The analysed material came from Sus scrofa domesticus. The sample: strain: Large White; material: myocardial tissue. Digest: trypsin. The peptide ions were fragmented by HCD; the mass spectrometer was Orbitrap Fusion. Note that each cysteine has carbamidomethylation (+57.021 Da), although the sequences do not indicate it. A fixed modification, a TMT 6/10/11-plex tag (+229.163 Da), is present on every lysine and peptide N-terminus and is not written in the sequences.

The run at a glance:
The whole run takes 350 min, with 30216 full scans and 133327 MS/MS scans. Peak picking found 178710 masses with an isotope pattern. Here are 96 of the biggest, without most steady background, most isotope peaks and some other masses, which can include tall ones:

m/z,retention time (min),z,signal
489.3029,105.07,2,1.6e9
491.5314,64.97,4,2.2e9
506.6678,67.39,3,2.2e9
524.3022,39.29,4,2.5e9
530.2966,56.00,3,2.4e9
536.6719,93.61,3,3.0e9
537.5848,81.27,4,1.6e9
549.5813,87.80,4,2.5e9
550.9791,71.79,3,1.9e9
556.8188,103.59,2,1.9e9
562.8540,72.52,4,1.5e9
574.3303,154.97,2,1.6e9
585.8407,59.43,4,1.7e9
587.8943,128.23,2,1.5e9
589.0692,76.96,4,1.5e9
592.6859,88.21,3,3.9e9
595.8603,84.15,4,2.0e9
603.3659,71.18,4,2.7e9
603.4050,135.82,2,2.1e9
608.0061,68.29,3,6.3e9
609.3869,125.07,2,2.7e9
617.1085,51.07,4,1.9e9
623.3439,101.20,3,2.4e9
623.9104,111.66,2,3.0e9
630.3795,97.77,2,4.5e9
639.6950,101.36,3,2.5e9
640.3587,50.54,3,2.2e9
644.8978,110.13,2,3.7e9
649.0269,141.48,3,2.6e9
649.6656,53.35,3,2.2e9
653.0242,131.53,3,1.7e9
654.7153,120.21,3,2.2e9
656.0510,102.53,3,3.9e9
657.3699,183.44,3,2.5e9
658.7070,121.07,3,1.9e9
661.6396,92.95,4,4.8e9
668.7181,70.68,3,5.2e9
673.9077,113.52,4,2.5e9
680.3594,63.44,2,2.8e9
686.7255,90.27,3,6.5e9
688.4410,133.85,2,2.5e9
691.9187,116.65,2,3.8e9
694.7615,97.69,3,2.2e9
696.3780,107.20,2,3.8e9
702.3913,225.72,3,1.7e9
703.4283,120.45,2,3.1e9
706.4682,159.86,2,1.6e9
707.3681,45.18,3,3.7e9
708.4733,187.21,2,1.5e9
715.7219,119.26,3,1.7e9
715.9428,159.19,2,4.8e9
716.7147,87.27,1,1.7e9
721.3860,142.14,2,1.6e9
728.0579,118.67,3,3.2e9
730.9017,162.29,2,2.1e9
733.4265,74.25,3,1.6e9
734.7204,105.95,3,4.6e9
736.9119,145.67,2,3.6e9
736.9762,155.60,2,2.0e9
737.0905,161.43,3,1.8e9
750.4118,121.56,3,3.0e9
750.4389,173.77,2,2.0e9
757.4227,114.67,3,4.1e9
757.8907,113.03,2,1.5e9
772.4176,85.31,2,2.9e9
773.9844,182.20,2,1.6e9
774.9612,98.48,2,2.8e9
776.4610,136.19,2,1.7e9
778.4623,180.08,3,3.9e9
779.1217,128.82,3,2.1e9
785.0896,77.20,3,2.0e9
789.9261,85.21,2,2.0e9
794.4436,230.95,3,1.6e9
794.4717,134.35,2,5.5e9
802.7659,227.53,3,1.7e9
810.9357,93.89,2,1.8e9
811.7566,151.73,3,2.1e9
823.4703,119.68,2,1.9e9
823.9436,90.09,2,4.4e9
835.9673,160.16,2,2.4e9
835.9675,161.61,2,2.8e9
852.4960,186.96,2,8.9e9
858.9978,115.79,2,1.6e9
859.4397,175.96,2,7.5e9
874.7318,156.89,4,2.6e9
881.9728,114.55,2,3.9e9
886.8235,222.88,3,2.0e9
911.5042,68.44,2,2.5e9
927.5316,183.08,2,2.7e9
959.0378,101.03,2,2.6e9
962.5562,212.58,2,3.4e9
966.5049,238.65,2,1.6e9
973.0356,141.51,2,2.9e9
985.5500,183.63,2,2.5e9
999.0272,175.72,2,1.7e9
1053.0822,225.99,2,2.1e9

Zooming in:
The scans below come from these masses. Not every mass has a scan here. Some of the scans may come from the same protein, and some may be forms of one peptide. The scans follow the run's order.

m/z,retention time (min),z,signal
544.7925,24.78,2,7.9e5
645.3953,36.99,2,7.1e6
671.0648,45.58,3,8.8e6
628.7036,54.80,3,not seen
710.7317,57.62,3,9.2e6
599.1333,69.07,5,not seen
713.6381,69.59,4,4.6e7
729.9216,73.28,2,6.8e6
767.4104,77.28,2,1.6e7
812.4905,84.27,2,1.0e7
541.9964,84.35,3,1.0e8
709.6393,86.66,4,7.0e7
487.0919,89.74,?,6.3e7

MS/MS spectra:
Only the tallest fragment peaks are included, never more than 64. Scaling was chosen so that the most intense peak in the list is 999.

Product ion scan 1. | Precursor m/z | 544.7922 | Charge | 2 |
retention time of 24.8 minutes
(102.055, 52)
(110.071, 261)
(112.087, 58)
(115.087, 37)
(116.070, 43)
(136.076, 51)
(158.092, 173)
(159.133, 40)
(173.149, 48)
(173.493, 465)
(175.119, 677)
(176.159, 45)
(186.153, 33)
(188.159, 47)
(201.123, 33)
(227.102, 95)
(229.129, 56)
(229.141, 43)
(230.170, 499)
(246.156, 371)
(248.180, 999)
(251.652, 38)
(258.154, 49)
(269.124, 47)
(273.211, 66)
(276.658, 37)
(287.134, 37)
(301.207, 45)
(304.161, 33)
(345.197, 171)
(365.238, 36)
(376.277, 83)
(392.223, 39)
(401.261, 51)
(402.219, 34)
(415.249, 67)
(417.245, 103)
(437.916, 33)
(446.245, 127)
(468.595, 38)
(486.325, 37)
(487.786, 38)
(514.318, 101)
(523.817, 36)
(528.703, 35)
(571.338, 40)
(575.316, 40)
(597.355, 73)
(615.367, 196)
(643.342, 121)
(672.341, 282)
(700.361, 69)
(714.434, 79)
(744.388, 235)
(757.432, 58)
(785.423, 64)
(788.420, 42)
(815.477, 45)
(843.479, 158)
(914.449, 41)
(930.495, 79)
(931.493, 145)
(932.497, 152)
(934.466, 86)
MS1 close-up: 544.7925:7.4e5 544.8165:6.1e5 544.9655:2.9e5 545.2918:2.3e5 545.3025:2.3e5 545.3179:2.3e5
Putative peptide: DTPEIER (confidence 99%)
From: Nebulette isoform 1 (A0A480EV78)
Annotation: y1 (175.12); cleaved tag (230.17); b4 (672.34); y6 (744.39); y1-NH3 (158.09); b1 (345.20); b2 (446.25); y5 (643.34); y3 (417.25); b5 (785.42); Imm-R-NH3 (112.09); a5 (757.43); Imm-E (102.06); y2-NH3 (287.13); y2 (304.16)
Probable second peptide in the scan: ANVTVEAR (2+, m/z 544.82): y2 (246.16); b2 (415.25); b3 (514.32); y5 (575.32); b4 (615.37); b5 (714.43); b6 (843.48)

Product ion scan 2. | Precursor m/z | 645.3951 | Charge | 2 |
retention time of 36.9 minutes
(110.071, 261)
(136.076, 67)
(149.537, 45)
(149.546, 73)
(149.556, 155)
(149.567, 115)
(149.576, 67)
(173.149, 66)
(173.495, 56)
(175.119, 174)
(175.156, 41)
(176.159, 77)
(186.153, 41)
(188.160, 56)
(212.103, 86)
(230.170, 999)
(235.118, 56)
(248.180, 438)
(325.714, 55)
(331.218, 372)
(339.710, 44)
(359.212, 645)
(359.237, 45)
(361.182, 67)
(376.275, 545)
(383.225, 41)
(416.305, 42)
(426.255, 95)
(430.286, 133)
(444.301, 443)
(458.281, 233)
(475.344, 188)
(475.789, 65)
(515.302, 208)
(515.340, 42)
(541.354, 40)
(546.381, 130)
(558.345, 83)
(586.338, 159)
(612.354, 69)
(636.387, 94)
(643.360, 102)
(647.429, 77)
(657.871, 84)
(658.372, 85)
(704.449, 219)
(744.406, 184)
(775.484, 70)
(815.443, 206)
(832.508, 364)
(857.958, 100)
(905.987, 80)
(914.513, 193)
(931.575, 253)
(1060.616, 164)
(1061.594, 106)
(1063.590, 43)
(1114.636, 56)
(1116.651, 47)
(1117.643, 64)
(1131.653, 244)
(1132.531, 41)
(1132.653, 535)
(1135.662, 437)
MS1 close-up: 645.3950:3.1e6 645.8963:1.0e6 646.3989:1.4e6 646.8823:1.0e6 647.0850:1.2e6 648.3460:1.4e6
Putative peptide: EVGAGTAVK (confidence 99%)
From: Nebulette isoform 1 (A0A480EV78)
Annotation: cleaved tag (230.17); b1 (359.21); y1 (376.28); a1 (331.22); y7 (832.51); y8 (931.58); b2 (458.28); y5 (704.45); b3 (515.30); b7 (815.44); b8 (914.51); y2 (475.34); b6 (744.41); b4 (586.34); a2 (430.29); y3 (546.38); b5 (643.36); precursor-H2O++ (636.39); a4 (558.35); y4 (647.43); y6 (775.48)

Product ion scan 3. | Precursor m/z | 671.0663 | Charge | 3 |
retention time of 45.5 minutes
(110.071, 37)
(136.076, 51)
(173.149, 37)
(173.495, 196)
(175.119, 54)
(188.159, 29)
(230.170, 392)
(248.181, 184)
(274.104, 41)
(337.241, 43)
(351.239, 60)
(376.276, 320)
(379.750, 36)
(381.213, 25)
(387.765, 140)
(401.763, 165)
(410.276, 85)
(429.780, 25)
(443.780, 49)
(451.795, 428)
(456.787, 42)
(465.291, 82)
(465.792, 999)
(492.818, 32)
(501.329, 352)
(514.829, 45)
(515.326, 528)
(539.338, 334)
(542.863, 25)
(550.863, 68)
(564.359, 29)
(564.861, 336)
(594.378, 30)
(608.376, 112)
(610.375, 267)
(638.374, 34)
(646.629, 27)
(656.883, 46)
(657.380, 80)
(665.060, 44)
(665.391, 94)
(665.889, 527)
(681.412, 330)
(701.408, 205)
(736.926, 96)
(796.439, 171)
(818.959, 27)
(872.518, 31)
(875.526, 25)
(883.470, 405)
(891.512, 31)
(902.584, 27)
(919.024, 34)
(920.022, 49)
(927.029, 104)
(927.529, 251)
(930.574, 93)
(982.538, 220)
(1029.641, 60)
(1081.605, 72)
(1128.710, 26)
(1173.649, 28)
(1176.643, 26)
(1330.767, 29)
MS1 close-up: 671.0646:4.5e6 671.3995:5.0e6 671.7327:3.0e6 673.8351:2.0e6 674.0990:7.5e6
Putative peptide: KNTQVVSDAAYK (confidence 99%)
From: Nebulette isoform 1 (A0A480EV78)
Annotation: b4++ (465.79); b5++ (515.33); b8++ (665.89); y6 (883.47); cleaved tag (230.17); b6++ (564.86); y2 (539.34); y4 (681.41); y1 (376.28); y3 (610.38); y7 (982.54); b9++ (701.41); y5 (796.44); b3++ (401.76); b7++ (608.38); b10++ (736.93); precursor-NH3+++ (665.39); b4 (930.57); b8-NH3++ (657.38); y8 (1081.61); b5 (1029.64); b2++ (351.24); Imm-Y (136.08); b8-H2O++ (656.88); precursor-H2O+++ (665.06); b4-H2O++ (456.79); int(SDA) (274.10); b8 (1330.77); a4 (902.58); b6 (1128.71)

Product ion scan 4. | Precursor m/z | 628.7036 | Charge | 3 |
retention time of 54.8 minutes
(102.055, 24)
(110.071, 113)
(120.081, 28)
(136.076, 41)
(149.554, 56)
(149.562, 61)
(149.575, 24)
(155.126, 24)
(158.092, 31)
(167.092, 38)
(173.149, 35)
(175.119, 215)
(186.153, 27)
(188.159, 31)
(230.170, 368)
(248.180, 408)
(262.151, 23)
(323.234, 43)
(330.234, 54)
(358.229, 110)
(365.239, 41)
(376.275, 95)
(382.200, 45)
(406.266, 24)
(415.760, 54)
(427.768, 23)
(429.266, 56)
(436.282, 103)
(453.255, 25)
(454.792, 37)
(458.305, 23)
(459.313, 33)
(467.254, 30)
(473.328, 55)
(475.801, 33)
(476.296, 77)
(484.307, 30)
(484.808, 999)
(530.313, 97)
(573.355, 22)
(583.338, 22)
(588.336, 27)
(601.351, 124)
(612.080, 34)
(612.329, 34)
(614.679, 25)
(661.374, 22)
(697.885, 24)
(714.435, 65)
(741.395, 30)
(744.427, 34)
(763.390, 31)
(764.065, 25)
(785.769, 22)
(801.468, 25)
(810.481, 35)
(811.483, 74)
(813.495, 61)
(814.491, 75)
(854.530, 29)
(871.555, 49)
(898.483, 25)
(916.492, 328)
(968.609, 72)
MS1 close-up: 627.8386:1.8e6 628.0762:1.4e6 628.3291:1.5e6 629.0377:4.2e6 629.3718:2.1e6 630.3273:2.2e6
Putative peptide: QATAISDPPELKR (confidence 99%)
From: Nebulette isoform 1 (A0A480EV78)
Annotation: y6++ (484.81); cleaved tag (230.17); b7 (916.49); y1 (175.12); b4 (601.35); b1 (358.23); y5++ (436.28); b3 (530.31); y6-NH3++ (476.30); y6 (968.61); b5 (714.44); b2 (429.27); a1 (330.23); y5 (871.56); y3++ (323.23); y6-H2O++ (475.80); y1-NH3 (158.09); y5-NH3 (854.53); b6 (801.47); b7-H2O (898.48); Imm-E (102.06); y5-NH3++ (427.77); a4 (573.36); b4-H2O (583.34)

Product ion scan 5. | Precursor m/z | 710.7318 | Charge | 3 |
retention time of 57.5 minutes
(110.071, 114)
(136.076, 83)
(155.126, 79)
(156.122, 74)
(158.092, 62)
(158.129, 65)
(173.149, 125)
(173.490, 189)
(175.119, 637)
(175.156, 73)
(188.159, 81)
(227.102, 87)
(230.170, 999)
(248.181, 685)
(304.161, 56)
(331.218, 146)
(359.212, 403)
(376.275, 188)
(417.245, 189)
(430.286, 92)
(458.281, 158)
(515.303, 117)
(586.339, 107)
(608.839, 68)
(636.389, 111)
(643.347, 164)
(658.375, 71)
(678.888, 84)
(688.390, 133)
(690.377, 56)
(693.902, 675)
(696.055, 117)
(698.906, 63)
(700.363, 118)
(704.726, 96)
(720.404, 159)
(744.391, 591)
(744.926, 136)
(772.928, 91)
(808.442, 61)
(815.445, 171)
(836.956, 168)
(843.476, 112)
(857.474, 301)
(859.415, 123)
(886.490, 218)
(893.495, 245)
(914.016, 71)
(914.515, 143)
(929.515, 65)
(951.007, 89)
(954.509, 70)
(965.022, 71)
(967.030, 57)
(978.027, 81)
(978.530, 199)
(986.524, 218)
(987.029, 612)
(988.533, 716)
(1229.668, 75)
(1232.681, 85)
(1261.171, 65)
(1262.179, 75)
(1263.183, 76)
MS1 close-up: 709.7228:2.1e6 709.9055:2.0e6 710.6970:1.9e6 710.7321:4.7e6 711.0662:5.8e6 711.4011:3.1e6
Against scan 2, the neutral mass is about 840.40 Da heavier. The peaks in common include that scan's b1, b2, b3, b4, b7 and b8.
Putative peptide: EVGAGTAVKDTPEIER (confidence 99%)
From: Nebulette isoform 1 (A0A480EV78)
Annotation: cleaved tag (230.17); b10++ (693.90); y1 (175.12); y6 (744.39); b1 (359.21); b13++ (857.47); y15++ (886.49); b15++ (978.53); y3 (417.25); b7 (815.45); y14++ (836.96); b2 (458.28); a1 (331.22); b8 (914.52); y7 (859.42); b3 (515.30); b9++ (636.39); b4 (586.34); precursor-H2O+++ (704.73); a2 (430.29); y12++ (772.93); int(PE) (227.10); y9++ (658.38); b14++ (914.02); y8++ (608.84); y1-NH3 (158.09); y13++ (808.44); y2 (304.16)

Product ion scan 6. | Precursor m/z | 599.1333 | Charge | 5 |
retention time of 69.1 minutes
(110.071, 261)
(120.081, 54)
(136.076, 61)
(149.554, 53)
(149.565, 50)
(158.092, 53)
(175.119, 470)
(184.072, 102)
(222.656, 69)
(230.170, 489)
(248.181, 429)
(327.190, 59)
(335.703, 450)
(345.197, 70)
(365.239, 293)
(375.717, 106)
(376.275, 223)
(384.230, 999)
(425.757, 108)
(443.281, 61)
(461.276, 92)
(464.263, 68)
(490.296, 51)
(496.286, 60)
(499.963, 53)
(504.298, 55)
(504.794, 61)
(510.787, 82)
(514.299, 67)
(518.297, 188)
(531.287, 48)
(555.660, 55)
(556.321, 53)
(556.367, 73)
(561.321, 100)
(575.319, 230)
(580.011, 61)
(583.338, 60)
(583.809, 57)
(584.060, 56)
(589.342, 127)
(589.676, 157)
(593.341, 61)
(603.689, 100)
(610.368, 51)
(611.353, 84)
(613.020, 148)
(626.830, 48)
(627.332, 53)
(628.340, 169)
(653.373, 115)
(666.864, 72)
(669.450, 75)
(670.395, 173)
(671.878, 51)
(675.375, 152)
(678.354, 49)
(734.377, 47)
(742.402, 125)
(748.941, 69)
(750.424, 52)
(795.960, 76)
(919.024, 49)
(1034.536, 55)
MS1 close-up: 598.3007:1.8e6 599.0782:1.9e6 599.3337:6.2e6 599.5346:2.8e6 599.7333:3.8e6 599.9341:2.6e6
Putative peptide: YKEEMKPATAICDPPELRR (confidence 99%)
From: Nebulette isoform 1 (A0A480EV78)
Annotation: y6++ (384.23); cleaved tag (230.17); y1 (175.12); y5++ (335.70); a1 (365.24); y5 (670.40); b9+++ iso1 (589.68); b10+++ (613.02); b9+++ (589.34); b13+++ (742.40); y5-NH3 (653.37); y6-NH3++ (375.72); b6++ (748.94); y3++ (222.66); b4++ (504.79); Imm-Y (136.08); int(PPELR) (593.34); int(PELR) (496.29); y5-NH3++ (327.19); b8+++ (555.66); y1-NH3 (158.09); y4-NH3 (556.32); y6-NH3 (750.42); b10++ (919.02)

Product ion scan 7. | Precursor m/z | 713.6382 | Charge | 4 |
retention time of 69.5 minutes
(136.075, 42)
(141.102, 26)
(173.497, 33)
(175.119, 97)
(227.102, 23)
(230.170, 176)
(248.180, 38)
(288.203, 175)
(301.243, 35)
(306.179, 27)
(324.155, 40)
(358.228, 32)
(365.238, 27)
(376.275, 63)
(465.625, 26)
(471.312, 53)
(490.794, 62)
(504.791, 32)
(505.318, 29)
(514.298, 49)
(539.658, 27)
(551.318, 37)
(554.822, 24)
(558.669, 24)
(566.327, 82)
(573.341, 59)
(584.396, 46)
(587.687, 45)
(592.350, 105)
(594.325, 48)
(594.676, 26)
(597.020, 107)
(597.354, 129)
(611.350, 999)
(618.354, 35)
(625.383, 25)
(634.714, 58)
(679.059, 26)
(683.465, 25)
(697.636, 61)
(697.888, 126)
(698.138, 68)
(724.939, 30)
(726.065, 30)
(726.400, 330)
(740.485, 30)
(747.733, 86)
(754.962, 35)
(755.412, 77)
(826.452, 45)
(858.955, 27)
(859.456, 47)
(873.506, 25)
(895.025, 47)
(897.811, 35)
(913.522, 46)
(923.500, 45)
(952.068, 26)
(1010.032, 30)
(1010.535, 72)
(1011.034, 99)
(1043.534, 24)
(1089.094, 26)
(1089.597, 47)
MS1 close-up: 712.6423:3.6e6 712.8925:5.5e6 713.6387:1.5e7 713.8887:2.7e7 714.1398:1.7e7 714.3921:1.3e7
Putative peptide: YKEEM(ox)KPATAICDPPELR (confidence 90%)
From: Nebulette isoform 1 (A0A480EV78)
Annotation: y5 (611.35); cleaved tag (230.17); y2 (288.20); precursor-CH4SO++++ iso1 (697.89); y1 (175.12); b13+++ (747.73); precursor-CH4SO++++ iso2 (698.14); precursor-CH4SO++++ (697.64); y4 (514.30); y5-NH3 (594.33); Imm-Y (136.08); int(PPE) (324.16); b10+++ (618.35); b4++ (504.79); y5++ (306.18); a1 (365.24); b9+++ (594.68)

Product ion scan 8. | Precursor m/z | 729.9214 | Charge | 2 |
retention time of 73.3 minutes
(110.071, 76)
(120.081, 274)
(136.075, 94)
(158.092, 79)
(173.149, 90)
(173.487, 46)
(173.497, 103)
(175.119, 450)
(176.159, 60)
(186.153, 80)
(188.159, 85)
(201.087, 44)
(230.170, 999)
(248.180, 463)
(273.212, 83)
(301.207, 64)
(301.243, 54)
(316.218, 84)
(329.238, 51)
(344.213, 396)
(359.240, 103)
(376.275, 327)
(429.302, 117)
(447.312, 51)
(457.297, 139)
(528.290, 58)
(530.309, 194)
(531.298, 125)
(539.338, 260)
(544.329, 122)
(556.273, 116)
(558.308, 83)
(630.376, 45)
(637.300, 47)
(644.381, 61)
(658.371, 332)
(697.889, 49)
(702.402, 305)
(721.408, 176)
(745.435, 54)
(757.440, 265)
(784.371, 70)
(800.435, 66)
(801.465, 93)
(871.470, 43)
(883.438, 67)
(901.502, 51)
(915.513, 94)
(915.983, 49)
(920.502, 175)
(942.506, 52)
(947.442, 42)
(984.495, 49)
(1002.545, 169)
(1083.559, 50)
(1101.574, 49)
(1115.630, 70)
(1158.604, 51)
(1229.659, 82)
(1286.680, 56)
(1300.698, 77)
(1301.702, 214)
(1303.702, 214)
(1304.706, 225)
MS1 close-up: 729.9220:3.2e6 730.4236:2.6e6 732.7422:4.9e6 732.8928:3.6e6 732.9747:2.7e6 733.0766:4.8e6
Putative peptide: NLSNVYYK (confidence 99%)
From: Nebulette isoform 1 (A0A480EV78)
Annotation: cleaved tag (230.17); b1 (344.21); b4 (658.37); y1 (376.28); y3 (702.40); b5 (757.44); y2 (539.34); precursor-NH3++ (721.41); b6 (920.50); y6 (1002.55); b2 (457.30); b3 (544.33); a2 (429.30); Imm-Y (136.08); y5 (915.51); y4 (801.47); a1 (316.22); y7 (1115.63); b7 (1083.56); a4 (630.38)

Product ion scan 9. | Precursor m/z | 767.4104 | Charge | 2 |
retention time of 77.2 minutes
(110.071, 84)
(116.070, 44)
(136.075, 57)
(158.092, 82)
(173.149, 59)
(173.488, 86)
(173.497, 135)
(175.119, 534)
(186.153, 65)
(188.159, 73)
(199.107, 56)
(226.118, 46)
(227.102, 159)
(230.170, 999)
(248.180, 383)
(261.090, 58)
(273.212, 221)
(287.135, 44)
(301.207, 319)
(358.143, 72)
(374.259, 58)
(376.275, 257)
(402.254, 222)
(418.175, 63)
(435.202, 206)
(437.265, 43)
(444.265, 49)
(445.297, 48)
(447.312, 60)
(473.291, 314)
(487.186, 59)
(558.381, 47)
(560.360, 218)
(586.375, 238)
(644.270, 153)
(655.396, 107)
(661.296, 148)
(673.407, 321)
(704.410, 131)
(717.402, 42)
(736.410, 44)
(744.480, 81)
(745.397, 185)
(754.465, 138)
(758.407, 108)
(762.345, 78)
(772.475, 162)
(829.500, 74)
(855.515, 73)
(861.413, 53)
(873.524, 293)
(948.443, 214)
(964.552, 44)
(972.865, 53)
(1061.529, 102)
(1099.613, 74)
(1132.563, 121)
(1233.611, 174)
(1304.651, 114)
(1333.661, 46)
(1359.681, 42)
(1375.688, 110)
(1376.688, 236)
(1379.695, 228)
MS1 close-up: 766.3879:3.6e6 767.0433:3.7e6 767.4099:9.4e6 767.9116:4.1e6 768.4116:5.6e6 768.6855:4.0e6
Putative peptide: ATALSVTPEMER (confidence 99%)
From: Nebulette isoform 1 (A0A480EV78)
Annotation: cleaved tag (230.17); y1 (175.12); b5 (673.41); b1 (301.21); b3 (473.29); b7 (873.52); b4 (586.38); b2 (402.25); a1 (273.21); y8 (948.44); y3 (435.20); y11 (1233.61); b6 (772.48); int(PE) (227.10); y5-NH3 (644.27); y5 (661.30); b6-H2O (754.47); y10 (1132.56); precursor-H2O++ (758.41); b5-H2O (655.40); y9 (1061.53); y1-NH3 (158.09); a6 (744.48); y6 (762.35); b9 (1099.61); b7-H2O (855.52); int(PEM) (358.14); y3-NH3 (418.18); int(PEME) (487.19); a2 (374.26); int(EM) (261.09); int(TP) (199.11); y7 (861.41); a3 (445.30); a4 (558.38); y2-NH3 (287.14)

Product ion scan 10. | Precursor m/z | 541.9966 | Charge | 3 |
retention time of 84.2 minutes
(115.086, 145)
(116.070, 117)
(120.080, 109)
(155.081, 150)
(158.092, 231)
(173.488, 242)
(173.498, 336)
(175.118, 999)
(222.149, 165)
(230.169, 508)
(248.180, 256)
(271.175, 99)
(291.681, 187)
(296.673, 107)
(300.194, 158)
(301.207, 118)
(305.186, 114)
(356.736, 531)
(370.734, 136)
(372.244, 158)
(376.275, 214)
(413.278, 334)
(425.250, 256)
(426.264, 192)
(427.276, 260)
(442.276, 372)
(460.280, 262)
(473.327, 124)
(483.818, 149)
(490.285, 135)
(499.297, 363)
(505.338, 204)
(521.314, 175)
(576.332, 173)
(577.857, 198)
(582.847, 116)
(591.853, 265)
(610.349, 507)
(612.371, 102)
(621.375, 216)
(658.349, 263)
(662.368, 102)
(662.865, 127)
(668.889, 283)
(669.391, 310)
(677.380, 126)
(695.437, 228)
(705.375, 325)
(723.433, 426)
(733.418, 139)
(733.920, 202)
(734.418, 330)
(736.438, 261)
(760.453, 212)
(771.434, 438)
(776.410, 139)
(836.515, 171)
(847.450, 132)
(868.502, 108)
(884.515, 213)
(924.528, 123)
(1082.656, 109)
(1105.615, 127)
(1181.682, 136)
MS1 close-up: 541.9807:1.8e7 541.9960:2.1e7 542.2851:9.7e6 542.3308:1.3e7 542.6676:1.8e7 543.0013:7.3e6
Putative peptide: GRPSLILDTPGLR (confidence 99%)
From: Nebulette isoform 1 (A0A480EV78)
Annotation: y1 (175.12); cleaved tag (230.17); b4-NH3 (610.35); y7 (771.43); b5-NH3 (723.43); y4 (442.28); y12++ (669.39); b11++ (668.89); b9++ (591.85); y6 (658.35); b6++ (427.28); y4-NH3 (425.25); y1-NH3 (158.09); y8 (884.52); b2-NH3 (426.26); b6-NH3 (836.52); b2++ (222.15); int(PG) (155.08); b7++ (483.82); b5++ (370.73); y11 (1181.68); b9-H2O++ (582.85); b4-H2O++ (305.19); y2-NH3 (271.18)

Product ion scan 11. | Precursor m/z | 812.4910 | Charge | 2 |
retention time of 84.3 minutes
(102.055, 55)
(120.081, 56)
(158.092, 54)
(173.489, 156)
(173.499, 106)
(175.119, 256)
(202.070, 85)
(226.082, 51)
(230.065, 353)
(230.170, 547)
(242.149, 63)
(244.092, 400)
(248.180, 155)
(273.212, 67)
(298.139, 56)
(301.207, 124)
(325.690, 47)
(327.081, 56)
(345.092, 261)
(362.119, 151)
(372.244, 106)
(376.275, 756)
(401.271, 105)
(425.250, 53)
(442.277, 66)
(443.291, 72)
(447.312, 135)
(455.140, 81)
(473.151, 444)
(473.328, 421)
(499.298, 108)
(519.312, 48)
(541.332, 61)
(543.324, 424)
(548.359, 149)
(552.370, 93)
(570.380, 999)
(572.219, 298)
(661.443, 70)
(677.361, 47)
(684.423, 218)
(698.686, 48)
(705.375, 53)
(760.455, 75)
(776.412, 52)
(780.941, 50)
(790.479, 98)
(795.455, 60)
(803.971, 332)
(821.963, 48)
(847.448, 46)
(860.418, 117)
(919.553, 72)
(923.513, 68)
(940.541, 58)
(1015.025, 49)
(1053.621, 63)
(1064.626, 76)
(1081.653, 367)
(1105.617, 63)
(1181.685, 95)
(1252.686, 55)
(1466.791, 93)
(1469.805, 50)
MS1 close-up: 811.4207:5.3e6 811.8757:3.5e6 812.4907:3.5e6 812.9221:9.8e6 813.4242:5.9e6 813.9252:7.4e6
Same neutral mass as scan 10, at another charge and at about the same time. The peaks in common include that scan's y1, y4 and y11.
Putative peptide: GRPSLILDTPGLR (confidence 90%)
From: Nebulette isoform 1 (A0A480EV78)
Annotation: cleaved tag (230.17); y5 (543.32); b8 (1081.65); precursor-NH3++ (803.97); y1 (175.12); y11 (1181.69); b8-NH3 (1064.63); b2 (443.29); y4 (442.28); b8++ (541.33); y1-NH3 (158.09); y4-NH3 (425.25)

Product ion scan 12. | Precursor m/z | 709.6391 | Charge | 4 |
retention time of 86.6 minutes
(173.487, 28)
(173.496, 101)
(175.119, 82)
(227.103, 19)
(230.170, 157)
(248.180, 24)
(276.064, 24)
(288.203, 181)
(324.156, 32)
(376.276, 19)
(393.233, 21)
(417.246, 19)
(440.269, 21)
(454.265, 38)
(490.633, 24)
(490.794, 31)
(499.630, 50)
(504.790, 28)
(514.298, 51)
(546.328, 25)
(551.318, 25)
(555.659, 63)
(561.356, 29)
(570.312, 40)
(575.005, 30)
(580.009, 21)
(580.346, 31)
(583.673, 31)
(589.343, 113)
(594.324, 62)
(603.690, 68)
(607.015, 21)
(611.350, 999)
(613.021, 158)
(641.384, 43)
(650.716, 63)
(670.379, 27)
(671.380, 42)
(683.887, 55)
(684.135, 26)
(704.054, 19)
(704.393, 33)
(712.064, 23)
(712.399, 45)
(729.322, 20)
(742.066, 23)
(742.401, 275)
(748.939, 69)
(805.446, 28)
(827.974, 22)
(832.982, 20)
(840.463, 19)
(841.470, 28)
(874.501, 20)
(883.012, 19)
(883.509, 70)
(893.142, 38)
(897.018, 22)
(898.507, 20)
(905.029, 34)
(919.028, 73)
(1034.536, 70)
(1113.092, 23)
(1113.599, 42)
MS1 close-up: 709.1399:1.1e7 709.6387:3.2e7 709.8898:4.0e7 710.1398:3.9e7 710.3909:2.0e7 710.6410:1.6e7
Against scan 7, the neutral mass is about 16.00 Da lighter. The peaks in common include that scan's b4++, y1, y2, y4 and y5. Moved by the same mass, divided by the ion's charge: scan 7's b9+++ to 589.34, b10+++ to 613.02, b13+++ to 742.40.
Putative peptide: YKEEMKPATAICDPPELR (confidence 99%)
From: Nebulette isoform 1 (A0A480EV78)
Annotation: y5 (611.35); b13+++ (742.40); y2 (288.20); b10+++ (613.02); cleaved tag (230.17); b9+++ (589.34); y1 (175.12); b10++ (919.03); b9++ (883.51); b6++ (748.94); b11+++ (650.72); b8+++ (555.66); y5-NH3 (594.32); y4 (514.30); b6+++ (499.63); b13++ iso1 (1113.60); b5++ (570.31); int(PATAI) (454.27); b12+++ iso1 (704.39); int(PPE) (324.16); b4++ (504.79); int(CD) (276.06); b13++ (1113.09); b1 (393.23); b3++ (440.27); b9-H2O++ (874.50); b8++ (832.98); b12+++ (704.05); y3 (417.25); int(PE) (227.10)

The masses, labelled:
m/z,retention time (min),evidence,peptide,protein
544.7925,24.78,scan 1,DTPEIER,Nebulette isoform 1 (A0A480EV78)
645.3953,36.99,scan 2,EVGAGTAVK,Nebulette isoform 1 (A0A480EV78)
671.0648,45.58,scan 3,KNTQVVSDAAYK,Nebulette isoform 1 (A0A480EV78)
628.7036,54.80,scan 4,QATAISDPPELKR,Nebulette isoform 1 (A0A480EV78)
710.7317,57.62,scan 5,EVGAGTAVKDTPEIER,Nebulette isoform 1 (A0A480EV78)
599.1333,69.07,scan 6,YKEEMKPATAICDPPELRR,Nebulette isoform 1 (A0A480EV78)
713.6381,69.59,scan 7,YKEEM(ox)KPATAICDPPELR,Nebulette isoform 1 (A0A480EV78)
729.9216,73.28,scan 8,NLSNVYYK,Nebulette isoform 1 (A0A480EV78)
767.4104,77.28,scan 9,ATALSVTPEMER,Nebulette isoform 1 (A0A480EV78)
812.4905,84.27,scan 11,GRPSLILDTPGLR,Nebulette isoform 1 (A0A480EV78)
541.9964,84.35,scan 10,GRPSLILDTPGLR,Nebulette isoform 1 (A0A480EV78)
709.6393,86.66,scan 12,YKEEMKPATAICDPPELR,Nebulette isoform 1 (A0A480EV78)
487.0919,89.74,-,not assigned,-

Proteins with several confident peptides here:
- Scans 1, 2, 3, 4, 5, 6, 7, 8, 9, 10, 11 and 12: 10 peptides of Nebulette isoform 1 (A0A480EV78). These scans cover residues 597-612, 625-643, 693-705, 712-719, 725-736, 758-770 and 810-821 of its 1013 residues.